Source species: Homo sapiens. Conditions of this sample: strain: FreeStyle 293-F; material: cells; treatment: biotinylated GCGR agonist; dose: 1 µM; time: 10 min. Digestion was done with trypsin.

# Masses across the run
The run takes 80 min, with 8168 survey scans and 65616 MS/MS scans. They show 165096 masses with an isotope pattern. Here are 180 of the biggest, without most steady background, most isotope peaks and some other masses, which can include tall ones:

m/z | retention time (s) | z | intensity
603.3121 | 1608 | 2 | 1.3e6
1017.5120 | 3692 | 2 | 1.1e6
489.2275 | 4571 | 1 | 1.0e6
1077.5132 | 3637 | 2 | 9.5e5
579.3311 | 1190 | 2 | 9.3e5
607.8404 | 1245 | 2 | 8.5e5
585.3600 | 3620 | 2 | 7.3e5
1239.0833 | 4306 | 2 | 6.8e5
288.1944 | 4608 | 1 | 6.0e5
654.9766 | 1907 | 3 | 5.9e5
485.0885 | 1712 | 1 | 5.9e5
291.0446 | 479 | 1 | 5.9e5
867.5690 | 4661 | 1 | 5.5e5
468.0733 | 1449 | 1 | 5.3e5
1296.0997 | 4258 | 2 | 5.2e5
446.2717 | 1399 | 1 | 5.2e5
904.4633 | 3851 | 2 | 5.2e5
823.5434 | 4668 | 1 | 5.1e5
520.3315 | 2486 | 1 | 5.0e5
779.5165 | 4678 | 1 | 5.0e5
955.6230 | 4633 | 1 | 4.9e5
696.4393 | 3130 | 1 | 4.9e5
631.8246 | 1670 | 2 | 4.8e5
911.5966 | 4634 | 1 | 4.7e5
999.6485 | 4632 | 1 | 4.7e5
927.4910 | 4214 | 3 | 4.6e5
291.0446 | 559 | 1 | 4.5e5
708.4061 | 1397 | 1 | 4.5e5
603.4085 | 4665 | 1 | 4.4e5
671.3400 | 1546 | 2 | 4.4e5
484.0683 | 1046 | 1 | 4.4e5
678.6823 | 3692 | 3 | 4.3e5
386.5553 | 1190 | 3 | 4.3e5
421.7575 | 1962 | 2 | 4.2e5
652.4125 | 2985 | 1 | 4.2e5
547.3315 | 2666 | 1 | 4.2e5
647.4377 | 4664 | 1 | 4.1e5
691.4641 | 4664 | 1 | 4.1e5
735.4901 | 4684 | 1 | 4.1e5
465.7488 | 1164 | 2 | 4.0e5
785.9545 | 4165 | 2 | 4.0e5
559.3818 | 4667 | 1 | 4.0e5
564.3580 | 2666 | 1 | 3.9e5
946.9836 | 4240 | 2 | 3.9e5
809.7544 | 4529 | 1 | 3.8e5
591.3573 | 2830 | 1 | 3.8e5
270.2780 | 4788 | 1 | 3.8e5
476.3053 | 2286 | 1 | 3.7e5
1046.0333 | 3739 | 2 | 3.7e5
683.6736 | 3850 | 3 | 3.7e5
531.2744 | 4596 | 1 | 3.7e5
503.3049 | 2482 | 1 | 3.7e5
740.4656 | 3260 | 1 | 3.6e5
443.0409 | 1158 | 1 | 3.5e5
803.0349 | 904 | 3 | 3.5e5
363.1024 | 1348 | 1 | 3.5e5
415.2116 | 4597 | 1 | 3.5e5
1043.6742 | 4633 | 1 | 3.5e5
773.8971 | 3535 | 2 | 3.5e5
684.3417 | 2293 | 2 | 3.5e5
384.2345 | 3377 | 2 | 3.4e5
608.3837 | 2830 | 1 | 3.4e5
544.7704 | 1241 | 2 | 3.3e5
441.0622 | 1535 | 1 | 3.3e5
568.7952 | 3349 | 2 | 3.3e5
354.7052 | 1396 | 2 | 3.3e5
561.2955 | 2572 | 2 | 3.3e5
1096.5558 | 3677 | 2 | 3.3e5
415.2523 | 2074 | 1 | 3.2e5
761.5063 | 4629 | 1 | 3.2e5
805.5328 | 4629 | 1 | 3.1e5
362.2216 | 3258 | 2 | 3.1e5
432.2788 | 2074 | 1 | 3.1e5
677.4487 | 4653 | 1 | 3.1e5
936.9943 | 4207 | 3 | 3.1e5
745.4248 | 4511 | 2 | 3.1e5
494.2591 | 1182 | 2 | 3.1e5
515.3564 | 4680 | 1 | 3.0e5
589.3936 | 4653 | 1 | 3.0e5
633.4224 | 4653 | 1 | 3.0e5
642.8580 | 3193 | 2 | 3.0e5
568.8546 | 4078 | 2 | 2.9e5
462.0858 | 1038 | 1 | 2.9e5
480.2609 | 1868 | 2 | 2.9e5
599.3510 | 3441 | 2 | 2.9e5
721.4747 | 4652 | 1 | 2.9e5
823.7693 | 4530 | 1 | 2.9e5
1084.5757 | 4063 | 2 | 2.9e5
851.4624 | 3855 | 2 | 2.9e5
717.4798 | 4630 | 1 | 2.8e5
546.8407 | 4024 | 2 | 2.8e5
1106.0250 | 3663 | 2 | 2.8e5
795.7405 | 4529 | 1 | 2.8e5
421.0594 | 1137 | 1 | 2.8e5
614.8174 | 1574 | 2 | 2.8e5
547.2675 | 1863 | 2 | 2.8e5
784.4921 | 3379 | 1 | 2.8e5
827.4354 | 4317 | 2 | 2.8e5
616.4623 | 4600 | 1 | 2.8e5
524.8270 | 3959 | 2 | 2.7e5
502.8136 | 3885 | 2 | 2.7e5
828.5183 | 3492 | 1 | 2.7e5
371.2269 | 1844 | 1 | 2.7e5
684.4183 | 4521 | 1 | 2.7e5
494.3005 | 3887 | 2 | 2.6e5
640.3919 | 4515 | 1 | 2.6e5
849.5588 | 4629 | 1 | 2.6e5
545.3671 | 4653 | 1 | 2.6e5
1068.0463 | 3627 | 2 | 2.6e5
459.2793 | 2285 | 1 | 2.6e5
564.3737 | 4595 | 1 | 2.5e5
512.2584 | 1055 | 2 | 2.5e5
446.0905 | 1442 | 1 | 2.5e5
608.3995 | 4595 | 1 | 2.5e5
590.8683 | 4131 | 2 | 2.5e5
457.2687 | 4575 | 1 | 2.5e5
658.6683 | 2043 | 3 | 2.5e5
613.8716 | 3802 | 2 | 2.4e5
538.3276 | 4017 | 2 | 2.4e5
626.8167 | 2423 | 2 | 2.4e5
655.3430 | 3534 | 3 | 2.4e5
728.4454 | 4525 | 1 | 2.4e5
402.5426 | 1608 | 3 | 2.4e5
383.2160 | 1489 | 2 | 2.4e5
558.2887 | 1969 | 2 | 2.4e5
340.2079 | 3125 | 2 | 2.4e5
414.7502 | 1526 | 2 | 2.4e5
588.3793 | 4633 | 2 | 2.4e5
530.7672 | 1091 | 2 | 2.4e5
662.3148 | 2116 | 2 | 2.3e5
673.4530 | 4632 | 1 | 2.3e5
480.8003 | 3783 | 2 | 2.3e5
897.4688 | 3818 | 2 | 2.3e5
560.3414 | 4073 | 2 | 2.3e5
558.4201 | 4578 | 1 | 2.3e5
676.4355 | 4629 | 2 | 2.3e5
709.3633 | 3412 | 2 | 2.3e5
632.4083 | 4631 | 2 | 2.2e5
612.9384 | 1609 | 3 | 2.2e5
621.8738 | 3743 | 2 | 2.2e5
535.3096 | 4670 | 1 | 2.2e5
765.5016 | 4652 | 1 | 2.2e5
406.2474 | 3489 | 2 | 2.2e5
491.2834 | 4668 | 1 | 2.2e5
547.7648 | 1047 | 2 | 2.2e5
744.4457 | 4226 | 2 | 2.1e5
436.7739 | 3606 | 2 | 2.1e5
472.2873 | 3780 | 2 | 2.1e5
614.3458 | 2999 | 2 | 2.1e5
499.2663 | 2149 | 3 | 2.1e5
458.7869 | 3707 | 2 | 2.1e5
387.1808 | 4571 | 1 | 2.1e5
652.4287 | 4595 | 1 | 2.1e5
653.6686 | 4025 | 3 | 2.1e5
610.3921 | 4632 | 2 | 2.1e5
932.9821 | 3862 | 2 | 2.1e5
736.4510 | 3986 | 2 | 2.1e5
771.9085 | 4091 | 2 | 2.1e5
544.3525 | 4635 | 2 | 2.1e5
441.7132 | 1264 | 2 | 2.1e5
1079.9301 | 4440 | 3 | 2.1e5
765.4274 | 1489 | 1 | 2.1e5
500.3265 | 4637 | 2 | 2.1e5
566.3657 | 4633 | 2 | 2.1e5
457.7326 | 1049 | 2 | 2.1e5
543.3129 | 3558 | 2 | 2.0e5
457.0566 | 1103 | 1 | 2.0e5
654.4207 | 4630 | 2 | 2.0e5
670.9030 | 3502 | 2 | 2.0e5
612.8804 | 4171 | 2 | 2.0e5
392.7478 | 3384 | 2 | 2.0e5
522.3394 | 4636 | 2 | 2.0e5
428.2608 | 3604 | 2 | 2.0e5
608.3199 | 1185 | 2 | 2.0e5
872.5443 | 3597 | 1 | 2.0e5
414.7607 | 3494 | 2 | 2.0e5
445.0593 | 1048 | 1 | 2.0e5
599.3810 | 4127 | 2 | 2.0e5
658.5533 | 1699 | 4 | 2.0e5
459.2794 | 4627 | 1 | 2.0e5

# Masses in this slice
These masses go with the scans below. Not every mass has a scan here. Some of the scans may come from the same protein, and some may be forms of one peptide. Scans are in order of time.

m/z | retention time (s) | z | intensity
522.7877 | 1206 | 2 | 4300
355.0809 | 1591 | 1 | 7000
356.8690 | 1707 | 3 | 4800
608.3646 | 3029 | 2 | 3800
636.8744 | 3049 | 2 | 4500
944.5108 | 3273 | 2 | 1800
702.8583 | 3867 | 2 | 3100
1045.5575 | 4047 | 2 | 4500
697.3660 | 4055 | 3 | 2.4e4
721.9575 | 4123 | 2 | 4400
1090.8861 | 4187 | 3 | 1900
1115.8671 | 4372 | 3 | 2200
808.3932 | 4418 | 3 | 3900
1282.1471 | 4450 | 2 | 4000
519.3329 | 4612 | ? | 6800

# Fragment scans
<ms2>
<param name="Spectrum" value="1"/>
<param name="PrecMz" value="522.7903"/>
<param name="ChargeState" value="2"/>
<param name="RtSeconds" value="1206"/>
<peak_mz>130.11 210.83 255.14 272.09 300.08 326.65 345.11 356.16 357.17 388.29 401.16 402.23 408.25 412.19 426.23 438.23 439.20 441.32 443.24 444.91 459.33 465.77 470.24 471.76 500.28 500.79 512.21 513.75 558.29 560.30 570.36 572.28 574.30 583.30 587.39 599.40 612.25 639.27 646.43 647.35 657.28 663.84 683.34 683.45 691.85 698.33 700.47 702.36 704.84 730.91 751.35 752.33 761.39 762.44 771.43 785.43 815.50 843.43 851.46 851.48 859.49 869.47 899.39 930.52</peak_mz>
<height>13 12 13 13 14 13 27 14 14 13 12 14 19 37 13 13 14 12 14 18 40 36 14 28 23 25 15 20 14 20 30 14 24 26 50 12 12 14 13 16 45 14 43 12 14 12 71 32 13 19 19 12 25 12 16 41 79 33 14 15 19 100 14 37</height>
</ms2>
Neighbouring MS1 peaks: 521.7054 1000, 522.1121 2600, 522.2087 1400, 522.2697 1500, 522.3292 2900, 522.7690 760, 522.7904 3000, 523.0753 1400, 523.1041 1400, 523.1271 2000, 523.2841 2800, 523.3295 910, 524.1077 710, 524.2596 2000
Putative IDs:
#1 (+57.02)-GDDLQAIKK (prob. 0.90)
From: Heterogeneous nuclear ribonucleoproteins C1/C2 (HNRNPC, P07910)
Explained peaks: 345.11 is b3+; 388.29 is y3+; 408.25 is y7++; 441.32 is y4-H2O+; 459.33 is y4+; 465.77 is y8++; 570.36 is y5-NH3+; 587.39 is y5+; 639.27 is b6-H2O+; 657.28 is b6+; 683.45 is y6-NH3+; 700.47 is y6+; 815.50 is y7+; 930.52 is y8+

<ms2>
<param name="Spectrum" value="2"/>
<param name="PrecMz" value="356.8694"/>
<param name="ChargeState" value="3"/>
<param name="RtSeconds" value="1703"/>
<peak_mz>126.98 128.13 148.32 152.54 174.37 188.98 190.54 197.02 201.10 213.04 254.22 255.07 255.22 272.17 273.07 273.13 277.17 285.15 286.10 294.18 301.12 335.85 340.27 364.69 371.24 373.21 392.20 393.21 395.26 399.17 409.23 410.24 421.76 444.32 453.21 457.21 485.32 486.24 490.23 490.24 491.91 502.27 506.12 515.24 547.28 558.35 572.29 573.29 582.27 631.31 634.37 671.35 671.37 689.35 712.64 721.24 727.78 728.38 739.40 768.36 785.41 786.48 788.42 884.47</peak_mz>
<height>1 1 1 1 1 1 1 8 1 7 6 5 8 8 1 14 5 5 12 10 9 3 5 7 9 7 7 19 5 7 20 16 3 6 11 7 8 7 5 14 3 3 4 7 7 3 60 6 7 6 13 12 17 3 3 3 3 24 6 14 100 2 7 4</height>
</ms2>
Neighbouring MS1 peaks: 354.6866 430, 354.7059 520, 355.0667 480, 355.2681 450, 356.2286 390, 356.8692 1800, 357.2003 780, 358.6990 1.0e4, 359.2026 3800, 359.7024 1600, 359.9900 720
Putative IDs: none found

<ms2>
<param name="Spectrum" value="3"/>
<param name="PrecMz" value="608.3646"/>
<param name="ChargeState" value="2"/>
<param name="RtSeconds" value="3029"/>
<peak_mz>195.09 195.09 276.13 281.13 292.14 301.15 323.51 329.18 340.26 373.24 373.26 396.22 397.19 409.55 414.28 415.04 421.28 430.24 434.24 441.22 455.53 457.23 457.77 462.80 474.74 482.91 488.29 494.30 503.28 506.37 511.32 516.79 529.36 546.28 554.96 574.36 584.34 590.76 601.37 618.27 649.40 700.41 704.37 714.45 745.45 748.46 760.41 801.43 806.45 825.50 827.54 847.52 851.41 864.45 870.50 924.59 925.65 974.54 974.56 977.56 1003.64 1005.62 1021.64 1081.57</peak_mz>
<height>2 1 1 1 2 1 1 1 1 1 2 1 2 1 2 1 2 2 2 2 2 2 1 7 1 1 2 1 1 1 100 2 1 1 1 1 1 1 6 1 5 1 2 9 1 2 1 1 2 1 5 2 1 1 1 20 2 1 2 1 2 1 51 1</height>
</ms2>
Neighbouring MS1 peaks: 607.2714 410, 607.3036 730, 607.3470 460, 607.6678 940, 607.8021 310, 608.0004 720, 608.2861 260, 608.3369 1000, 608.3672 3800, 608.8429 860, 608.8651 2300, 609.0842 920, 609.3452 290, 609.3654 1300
Putative IDs:
#1 GHPPLLLDVVR (prob. 0.99)
From: Peroxisomal membrane protein 11B (PEX11B, O96011)
Explained peaks: 195.09 is b2+; 292.14 is b3+; 373.26 is y3+; 414.28 is y7++; 462.80 is y8++; 488.29 is y4+; 511.32 is y9++; 584.34 is y5-NH3+; 601.37 is y5+; 714.45 is y6+; 827.54 is y7+; 924.59 is y8+; 1003.64 is y9-H2O+; 1021.64 is y9+

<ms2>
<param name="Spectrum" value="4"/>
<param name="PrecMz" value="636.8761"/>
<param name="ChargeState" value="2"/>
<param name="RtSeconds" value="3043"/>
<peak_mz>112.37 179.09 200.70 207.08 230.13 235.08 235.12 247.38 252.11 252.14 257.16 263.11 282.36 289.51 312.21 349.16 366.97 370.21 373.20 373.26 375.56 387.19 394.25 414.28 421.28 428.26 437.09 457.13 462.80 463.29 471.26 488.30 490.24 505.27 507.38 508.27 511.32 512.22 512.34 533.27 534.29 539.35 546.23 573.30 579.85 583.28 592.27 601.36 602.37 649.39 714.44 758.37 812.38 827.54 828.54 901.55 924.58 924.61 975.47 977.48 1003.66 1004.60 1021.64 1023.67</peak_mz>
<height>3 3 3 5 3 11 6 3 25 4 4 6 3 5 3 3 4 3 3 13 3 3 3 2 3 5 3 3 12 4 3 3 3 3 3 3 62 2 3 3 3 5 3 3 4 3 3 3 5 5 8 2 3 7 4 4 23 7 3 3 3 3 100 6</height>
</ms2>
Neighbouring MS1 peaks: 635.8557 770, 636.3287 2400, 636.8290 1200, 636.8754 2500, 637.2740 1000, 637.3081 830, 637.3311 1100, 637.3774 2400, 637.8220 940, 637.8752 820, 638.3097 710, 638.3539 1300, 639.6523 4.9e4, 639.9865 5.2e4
Against scan 3, this peptide measures about 57.02 Da heavier. The peaks in common include that scan's y5+, y6+, y7+, y7++, y8+, y8++, y9+ and y9++. Shifted by that mass: scan 3's b2+ to 252.11, b3+ to 349.16.
Putative IDs:
#1 (+57.02)-GHPPLLLDVVR (prob. 0.80)
From: Peroxisomal membrane protein 11B (PEX11B, O96011), if the peptide is right
Explained peaks: 252.11 is b2+; 257.16 is y2-NH3+; 349.16 is b3+; 373.26 is y3+; 414.28 is y7++; 421.28 is internal PPLL; 462.80 is y8++; 471.26 is y4-NH3+; 511.32 is y9++; 579.85 is y10++; 601.36 is y5+; 714.44 is y6+; 827.54 is y7+; 924.58 is y8+; 1004.60 is y9-NH3+; 1021.64 is y9+

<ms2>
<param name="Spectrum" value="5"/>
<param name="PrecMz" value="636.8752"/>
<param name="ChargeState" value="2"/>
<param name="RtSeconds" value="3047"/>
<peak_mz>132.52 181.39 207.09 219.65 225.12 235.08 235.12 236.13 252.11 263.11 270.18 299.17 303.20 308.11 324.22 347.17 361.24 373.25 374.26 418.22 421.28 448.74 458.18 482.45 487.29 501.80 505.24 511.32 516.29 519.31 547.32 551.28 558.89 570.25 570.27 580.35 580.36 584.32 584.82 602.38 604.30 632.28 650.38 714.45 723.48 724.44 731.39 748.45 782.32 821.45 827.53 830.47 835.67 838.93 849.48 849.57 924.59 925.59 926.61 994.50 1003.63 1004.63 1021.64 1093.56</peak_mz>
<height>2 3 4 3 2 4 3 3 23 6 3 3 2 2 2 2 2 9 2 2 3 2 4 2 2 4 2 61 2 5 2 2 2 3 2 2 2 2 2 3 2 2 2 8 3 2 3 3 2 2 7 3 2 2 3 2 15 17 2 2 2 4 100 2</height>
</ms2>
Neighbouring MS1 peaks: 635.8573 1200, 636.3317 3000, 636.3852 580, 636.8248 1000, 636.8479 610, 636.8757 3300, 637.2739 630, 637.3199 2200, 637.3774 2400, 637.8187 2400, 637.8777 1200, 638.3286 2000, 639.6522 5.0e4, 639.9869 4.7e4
Putative IDs:
#1 (+57.02)-GHPPLLLDVVR (prob. 0.45)
#2 GH(+57.02)PPLLLDVVR (prob. 0.30)
From: Peroxisomal membrane protein 11B (PEX11B, O96011), if the peptide is right
Explained peaks, assuming the first: 252.11 is b2+; 373.25 is y3+; 511.32 is y9++; 714.45 is y6+; 827.53 is y7+; 924.59 is y8+; 925.59 is y8+ isotope; 1003.63 is y9-H2O+; 1004.63 is y9-NH3+; 1021.64 is y9+

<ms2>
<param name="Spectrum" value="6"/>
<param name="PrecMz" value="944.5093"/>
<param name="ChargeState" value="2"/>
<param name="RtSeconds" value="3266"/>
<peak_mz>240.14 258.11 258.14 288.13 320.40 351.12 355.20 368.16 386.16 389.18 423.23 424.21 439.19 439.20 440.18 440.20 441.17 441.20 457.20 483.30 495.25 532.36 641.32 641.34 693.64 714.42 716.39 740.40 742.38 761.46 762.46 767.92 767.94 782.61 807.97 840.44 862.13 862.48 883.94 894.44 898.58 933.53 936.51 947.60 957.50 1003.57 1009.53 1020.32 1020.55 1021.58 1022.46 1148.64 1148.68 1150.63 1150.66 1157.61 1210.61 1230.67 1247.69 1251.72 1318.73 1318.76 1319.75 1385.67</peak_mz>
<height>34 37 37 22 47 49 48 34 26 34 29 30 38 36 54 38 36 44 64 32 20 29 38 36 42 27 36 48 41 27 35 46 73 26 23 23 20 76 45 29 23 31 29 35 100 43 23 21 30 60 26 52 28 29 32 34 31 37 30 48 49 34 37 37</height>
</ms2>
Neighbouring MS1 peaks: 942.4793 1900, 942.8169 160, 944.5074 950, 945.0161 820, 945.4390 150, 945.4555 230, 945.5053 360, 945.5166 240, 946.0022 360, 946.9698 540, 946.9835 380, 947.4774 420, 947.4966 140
Putative IDs:
#1 EQQALAVQSATTTLSALR (prob. 0.99)
From: E3 ubiquitin-protein ligase HERC2 (HERC2, O95714)
Explained peaks: 258.11 is b2+; 368.16 is b3-H2O+; 386.16 is b3+; 439.20 is b4-H2O+; 440.18 is b4-NH3+; 457.20 is b4+; 641.32 is b6+; 740.40 is b7+; 761.46 is y7+; 862.48 is y8+; 933.53 is y9+; 1020.55 is y10+; 1148.64 is y11+; 1210.61 is b12-H2O+; 1230.67 is y12-NH3+; 1247.69 is y12+; 1318.73 is y13+

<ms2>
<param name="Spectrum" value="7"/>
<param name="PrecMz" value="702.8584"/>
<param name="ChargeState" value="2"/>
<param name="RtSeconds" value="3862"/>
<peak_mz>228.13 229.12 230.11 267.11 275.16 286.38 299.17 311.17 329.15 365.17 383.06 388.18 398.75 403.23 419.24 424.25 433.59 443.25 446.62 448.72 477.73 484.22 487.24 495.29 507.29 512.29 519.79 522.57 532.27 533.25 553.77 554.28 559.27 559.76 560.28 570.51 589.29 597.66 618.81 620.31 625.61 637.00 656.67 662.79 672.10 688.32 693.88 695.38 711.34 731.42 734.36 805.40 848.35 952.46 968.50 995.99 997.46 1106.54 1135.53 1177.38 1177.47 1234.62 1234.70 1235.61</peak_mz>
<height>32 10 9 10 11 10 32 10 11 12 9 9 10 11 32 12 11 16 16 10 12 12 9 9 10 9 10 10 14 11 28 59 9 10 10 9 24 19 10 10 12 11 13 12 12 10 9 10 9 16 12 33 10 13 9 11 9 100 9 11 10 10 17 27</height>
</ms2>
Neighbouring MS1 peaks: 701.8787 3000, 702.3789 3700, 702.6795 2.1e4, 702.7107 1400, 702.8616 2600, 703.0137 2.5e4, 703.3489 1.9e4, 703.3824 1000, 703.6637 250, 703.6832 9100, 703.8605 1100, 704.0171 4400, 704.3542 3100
Putative IDs:
#1 (+57.02)-LGAPGFAWEPFR (prob. 0.85)
From: Fibrosin-1-like protein (FBRSL1, Q9HCM7)
Explained peaks: 228.13 is b2+; 299.17 is b3+; 419.24 is y3+; 484.22 is internal AWEP; 553.77 is y9++; 559.27 is internal PGFAW; 589.29 is y10++; 734.36 is y5+; 805.40 is y6+; 952.46 is y7+; 1106.54 is y9+; 1234.62 is y11+

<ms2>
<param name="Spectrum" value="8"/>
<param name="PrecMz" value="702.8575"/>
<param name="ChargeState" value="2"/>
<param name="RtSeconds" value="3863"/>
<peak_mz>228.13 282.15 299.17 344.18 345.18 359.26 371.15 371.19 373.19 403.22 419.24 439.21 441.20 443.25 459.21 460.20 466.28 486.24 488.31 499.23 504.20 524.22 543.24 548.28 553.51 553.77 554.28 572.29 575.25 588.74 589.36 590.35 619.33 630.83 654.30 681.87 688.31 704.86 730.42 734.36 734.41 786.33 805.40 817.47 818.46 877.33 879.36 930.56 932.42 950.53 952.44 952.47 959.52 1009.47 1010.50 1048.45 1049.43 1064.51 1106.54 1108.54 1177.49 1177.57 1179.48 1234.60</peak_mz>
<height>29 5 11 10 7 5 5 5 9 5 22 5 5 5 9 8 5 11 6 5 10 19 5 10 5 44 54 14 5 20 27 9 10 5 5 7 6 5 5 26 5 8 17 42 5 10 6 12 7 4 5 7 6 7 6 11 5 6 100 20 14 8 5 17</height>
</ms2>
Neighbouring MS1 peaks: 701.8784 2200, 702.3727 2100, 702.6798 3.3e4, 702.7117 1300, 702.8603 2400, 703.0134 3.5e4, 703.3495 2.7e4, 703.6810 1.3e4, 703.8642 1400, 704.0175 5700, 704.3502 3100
Same precursor as scan 7 and at about the same time. The peaks in common include that scan's b3+, y3+, y5+, y6+, y7+, y9+, y9++ and y11+.
Putative IDs:
#1 (+57.02)-LGAPGFAWEPFR (prob. 0.85)
From: Fibrosin-1-like protein (FBRSL1, Q9HCM7)
Explained peaks: 228.13 is b2+; 299.17 is b3+; 373.19 is internal APGF; 419.24 is y3+; 548.28 is y4+; 553.77 is y9++; 554.28 is y9++ isotope; 688.31 is internal PGFAWE; 734.36 is y5+; 805.40 is y6+; 952.47 is y7+; 1106.54 is y9+; 1177.57 is y10+; 1234.60 is y11+

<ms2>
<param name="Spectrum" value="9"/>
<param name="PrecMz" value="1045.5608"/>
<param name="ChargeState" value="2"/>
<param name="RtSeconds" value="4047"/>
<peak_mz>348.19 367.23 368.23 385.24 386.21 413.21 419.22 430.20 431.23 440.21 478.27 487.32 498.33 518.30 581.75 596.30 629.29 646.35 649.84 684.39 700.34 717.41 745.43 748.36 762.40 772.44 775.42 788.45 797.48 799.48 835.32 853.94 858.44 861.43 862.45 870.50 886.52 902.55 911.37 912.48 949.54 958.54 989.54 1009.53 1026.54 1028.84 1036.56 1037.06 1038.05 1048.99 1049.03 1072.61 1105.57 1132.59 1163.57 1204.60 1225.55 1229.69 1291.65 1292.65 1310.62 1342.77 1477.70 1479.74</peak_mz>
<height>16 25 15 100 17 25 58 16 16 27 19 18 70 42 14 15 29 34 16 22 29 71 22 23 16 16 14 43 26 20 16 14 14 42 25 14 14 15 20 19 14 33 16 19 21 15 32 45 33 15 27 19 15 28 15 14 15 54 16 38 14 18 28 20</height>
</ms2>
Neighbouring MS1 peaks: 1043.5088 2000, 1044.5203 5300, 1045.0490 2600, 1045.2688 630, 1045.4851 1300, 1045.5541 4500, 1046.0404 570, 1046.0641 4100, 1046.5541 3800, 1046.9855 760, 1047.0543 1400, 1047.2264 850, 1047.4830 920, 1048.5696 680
Putative IDs:
#1 VPSFSETLSALNVVQVAGGSK (prob. 0.90)
From: E3 ubiquitin-protein ligase HERC2 (HERC2, O95714)
Explained peaks: 348.19 is y4+; 385.24 is internal LSAL; 386.21 is internal SALN; 413.21 is b4-H2O+; 419.22 is y5+; 431.23 is b4+; 518.30 is y6+; 629.29 is b6-H2O+; 646.35 is y7+; 745.43 is y8+; 748.36 is b7+; 861.43 is b8+; 958.54 is y10+; 1036.56 is prec-H2O++; 1037.06 is prec-NH3++; 1132.59 is b11+; 1229.69 is y13+; 1342.77 is y14+

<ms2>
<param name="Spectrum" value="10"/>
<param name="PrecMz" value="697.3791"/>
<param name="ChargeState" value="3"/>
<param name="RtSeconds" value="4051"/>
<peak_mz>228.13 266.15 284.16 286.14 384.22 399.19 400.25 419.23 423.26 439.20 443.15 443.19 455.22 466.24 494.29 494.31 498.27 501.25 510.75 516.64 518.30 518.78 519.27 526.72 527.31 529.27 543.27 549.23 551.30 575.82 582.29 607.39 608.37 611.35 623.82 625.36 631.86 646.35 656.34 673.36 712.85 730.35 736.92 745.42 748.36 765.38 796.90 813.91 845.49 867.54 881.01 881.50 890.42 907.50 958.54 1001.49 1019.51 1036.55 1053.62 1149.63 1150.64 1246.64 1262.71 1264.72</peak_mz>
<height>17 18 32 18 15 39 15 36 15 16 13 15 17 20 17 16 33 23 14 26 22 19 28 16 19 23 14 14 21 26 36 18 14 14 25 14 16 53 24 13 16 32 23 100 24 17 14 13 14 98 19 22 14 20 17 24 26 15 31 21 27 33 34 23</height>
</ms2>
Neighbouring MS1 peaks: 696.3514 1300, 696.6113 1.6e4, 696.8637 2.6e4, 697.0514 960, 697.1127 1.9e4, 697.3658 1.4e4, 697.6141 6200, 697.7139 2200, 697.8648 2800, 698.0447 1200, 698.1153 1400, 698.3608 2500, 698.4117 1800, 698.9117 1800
The same neutral mass as scan 9, in a different charge state and at about the same time. Recurring here: scan 9's b7+, y5+, y6+, y7+, y8+ and y10+.
Putative IDs:
#1 VPSFSETLSALNVVQVAGGSK (prob. 0.90)
From: E3 ubiquitin-protein ligase HERC2 (HERC2, O95714)
Explained peaks: 266.15 is b3-H2O+; 284.16 is b3+; 419.23 is y5+; 518.30 is y6+; 527.31 is y11-H2O++; 646.35 is y7+; 730.35 is b7-H2O+; 745.42 is y8+; 748.36 is b7+; 958.54 is y10+; 1001.49 is b10-H2O+; 1019.51 is b10+; 1053.62 is y11-H2O+; 1246.64 is b12+
Apparently also in the isolation window: ESIGNVQVLLEYHIAYLK (3+), giving 607.39 is y5+; 907.50 is y7+; 1036.55 is y8+; 1149.63 is y9+

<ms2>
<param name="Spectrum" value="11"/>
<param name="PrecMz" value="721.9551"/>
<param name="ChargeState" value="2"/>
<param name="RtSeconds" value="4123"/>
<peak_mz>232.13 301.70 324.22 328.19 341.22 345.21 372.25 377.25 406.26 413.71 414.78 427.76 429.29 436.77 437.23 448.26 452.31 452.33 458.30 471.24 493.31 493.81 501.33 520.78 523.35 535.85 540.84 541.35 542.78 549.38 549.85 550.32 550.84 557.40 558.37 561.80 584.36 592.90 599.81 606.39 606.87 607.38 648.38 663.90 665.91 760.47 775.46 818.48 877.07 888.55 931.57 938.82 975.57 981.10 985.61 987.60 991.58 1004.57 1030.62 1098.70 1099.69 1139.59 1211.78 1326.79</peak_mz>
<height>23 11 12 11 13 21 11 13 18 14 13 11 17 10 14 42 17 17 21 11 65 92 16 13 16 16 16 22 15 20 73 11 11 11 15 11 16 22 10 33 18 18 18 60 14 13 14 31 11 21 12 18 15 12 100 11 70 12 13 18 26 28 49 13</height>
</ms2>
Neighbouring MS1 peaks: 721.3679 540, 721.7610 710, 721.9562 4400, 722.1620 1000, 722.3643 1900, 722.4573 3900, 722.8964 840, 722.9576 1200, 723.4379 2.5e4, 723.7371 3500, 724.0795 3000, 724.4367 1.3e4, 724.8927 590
Putative IDs:
#1 IPLKPPPLELLNV (prob. 0.99)
From: Nucleoporin NUP42 (NUP42, O15504)
Explained peaks: 232.13 is y2+; 324.22 is b3+; 328.19 is y3-NH3+; 341.22 is internal LLN; 345.21 is y3+; 372.25 is b7++; 452.33 is b4+; 458.30 is y4+; 493.31 is b9++; 540.84 is b10-H2O++; 549.38 is b5+; 549.85 is b10++; 550.32 is internal PPLEL; 606.39 is b11++; 985.61 is b9+; 991.58 is y9+; 1098.70 is b10+; 1211.78 is b11+

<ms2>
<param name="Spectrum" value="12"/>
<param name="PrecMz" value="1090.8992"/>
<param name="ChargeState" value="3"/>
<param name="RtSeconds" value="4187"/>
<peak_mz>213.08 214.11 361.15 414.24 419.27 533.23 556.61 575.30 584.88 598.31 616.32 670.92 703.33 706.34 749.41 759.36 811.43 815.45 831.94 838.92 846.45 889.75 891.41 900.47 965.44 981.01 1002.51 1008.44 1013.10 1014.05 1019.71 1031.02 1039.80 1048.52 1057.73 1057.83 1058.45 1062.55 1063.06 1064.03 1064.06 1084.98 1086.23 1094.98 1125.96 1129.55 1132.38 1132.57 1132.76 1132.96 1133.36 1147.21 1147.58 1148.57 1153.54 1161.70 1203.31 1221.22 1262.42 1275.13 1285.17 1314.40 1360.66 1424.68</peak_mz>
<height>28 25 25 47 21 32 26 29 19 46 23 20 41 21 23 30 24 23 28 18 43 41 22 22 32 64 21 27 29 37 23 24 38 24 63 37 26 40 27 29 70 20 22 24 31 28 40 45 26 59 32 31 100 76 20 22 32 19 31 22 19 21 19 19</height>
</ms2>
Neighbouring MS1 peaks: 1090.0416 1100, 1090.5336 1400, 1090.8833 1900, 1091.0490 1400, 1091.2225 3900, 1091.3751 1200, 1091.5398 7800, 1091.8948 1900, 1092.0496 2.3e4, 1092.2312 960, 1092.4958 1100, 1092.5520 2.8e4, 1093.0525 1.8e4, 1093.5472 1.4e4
Putative IDs:
#1 NHPFYVPLGAVDPGLLGYNVPALYSSDPAAR (prob. 0.60)
From: Atrophin-1 (ATN1, P54259), if the peptide is right
Explained peaks: 414.24 is y4+; 598.31 is b11++; 703.33 is y7+; 838.92 is y16-NH3++; 981.01 is y19++; 1062.55 is b20++; 1129.55 is y11-H2O+; 1147.58 is y11+; 1360.66 is y13+

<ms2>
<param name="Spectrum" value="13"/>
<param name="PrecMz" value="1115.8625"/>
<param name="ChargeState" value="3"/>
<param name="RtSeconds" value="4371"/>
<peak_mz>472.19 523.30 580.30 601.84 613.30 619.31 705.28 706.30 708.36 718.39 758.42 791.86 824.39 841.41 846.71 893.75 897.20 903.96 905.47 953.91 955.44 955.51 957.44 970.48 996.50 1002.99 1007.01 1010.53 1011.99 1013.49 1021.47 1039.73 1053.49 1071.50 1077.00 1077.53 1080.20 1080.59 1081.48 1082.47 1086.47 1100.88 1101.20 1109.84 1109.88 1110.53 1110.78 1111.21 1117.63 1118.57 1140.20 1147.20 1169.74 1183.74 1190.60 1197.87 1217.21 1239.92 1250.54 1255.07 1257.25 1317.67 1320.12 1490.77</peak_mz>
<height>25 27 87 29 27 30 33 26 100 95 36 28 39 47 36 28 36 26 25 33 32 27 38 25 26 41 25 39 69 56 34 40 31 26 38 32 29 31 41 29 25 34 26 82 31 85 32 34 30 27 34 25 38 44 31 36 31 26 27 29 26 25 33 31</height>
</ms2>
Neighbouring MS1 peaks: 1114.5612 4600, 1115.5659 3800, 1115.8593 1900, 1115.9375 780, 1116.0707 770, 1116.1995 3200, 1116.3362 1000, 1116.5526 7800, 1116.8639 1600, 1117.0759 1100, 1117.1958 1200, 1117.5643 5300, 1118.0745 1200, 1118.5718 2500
Putative IDs:
#1 RVEYAVLDELEDFTDNLELDEEGAGGFTAK (prob. 0.90)
From: Microprocessor complex subunit DGCR8 (DGCR8, Q8WYQ5)
Explained peaks: 523.30 is y5+; 580.30 is y6+; 619.31 is b5+; 708.36 is y8+; 718.39 is b6+; 824.39 is y16-H2O++; 955.44 is b16++; 957.44 is y18++; 1002.99 is b17-H2O++; 1011.99 is b17++; 1081.48 is y11+; 1109.84 is prec-H2O+++; 1255.07 is b21++; 1317.67 is b11+

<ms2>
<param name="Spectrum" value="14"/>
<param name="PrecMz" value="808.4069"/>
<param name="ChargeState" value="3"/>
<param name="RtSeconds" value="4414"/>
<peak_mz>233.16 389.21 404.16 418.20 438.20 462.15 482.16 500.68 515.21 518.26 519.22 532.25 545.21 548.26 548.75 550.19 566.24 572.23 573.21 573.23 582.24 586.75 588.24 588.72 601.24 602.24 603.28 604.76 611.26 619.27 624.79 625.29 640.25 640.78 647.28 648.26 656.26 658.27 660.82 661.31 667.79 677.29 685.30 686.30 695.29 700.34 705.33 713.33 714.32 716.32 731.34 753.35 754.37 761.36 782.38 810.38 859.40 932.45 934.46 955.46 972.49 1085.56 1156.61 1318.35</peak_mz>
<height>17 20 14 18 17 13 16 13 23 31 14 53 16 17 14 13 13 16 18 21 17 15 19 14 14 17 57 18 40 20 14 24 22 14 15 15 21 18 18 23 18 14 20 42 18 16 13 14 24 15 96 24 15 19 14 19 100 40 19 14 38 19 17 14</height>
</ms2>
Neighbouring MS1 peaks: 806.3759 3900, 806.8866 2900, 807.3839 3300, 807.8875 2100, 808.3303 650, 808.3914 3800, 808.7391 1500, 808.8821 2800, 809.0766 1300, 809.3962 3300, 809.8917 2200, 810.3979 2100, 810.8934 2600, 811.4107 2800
Putative IDs:
#1 FLQEWEVYATALLQQANENR (prob. 0.99)
From: Succinate dehydrogenase assembly factor 3, mitochondrial (SDHAF3, Q9NRP4)
Explained peaks: 233.16 is a2+; 389.21 is b3+; 418.20 is y3+; 515.21 is y4-NH3+; 518.26 is b4+; 532.25 is y4+; 603.28 is y5+; 713.33 is y6-H2O+; 714.32 is y6-NH3+; 731.34 is y6+; 859.40 is y7+; 932.45 is b7+; 955.46 is y8-NH3+; 972.49 is y8+; 1085.56 is y9+; 1156.61 is y10+

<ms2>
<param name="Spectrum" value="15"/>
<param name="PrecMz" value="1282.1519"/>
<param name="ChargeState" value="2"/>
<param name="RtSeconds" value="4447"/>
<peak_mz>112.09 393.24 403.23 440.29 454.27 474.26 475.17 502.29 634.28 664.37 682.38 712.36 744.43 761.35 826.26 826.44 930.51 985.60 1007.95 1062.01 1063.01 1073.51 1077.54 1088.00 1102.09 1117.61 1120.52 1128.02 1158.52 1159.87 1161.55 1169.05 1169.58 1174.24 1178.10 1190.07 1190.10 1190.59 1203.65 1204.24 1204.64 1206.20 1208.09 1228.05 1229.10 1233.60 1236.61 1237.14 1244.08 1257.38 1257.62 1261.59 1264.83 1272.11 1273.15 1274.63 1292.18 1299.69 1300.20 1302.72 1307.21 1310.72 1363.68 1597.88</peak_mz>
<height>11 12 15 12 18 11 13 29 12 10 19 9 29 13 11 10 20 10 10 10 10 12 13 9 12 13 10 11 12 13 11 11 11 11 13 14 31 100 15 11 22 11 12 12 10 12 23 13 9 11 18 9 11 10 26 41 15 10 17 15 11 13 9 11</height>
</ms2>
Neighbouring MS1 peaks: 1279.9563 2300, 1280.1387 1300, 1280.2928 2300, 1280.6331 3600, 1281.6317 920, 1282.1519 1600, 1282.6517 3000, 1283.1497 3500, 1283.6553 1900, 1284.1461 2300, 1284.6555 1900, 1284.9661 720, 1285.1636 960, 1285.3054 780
Putative IDs:
#1 ALPEASLFDESTVSSVWLEVVER (prob. 0.90)
From: E3 ubiquitin-protein ligase HERC2 (HERC2, O95714)
Explained peaks: 403.23 is y3+; 502.29 is y4+; 664.37 is b7-H2O+; 682.38 is b7+; 744.43 is y6+; 930.51 is y7+; 1073.51 is b10+; 1190.10 is y21++; 1203.65 is y10+; 1233.60 is a12+; 1261.59 is b12+; 1273.15 is prec-H2O++; 1302.72 is y11+

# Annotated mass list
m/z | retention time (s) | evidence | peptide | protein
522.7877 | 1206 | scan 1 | (+57.02)-GDDLQAIKK | HNRNPC
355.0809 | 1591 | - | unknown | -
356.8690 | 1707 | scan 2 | unknown | -
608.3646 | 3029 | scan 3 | GHPPLLLDVVR | PEX11B
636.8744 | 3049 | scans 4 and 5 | (+57.02)-GHPPLLLDVVR (uncertain) | PEX11B, if the peptide is right
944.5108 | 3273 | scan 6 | EQQALAVQSATTTLSALR | HERC2
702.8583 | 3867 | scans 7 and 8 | (+57.02)-LGAPGFAWEPFR | FBRSL1
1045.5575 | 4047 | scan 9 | VPSFSETLSALNVVQVAGGSK | HERC2
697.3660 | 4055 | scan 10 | VPSFSETLSALNVVQVAGGSK | HERC2
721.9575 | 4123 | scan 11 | IPLKPPPLELLNV | NUP42
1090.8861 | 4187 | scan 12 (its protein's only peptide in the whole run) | NHPFYVPLGAVDPGLLGYNVPALYSSDPAAR (uncertain) | ATN1, if the peptide is right (rests on one peptide)
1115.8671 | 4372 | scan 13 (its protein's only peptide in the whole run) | RVEYAVLDELEDFTDNLELDEEGAGGFTAK | DGCR8 (rests on one peptide)
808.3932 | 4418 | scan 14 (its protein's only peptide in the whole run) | FLQEWEVYATALLQQANENR | SDHAF3 (rests on one peptide)
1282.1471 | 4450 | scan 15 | ALPEASLFDESTVSSVWLEVVER | HERC2
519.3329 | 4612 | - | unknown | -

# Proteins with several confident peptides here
- Scans 6, 9, 10 and 15: 3 peptides of E3 ubiquitin-protein ligase HERC2 (HERC2, O95714). These scans cover residues 122-139, 234-256 and 2982-3002 of its 4834 residues.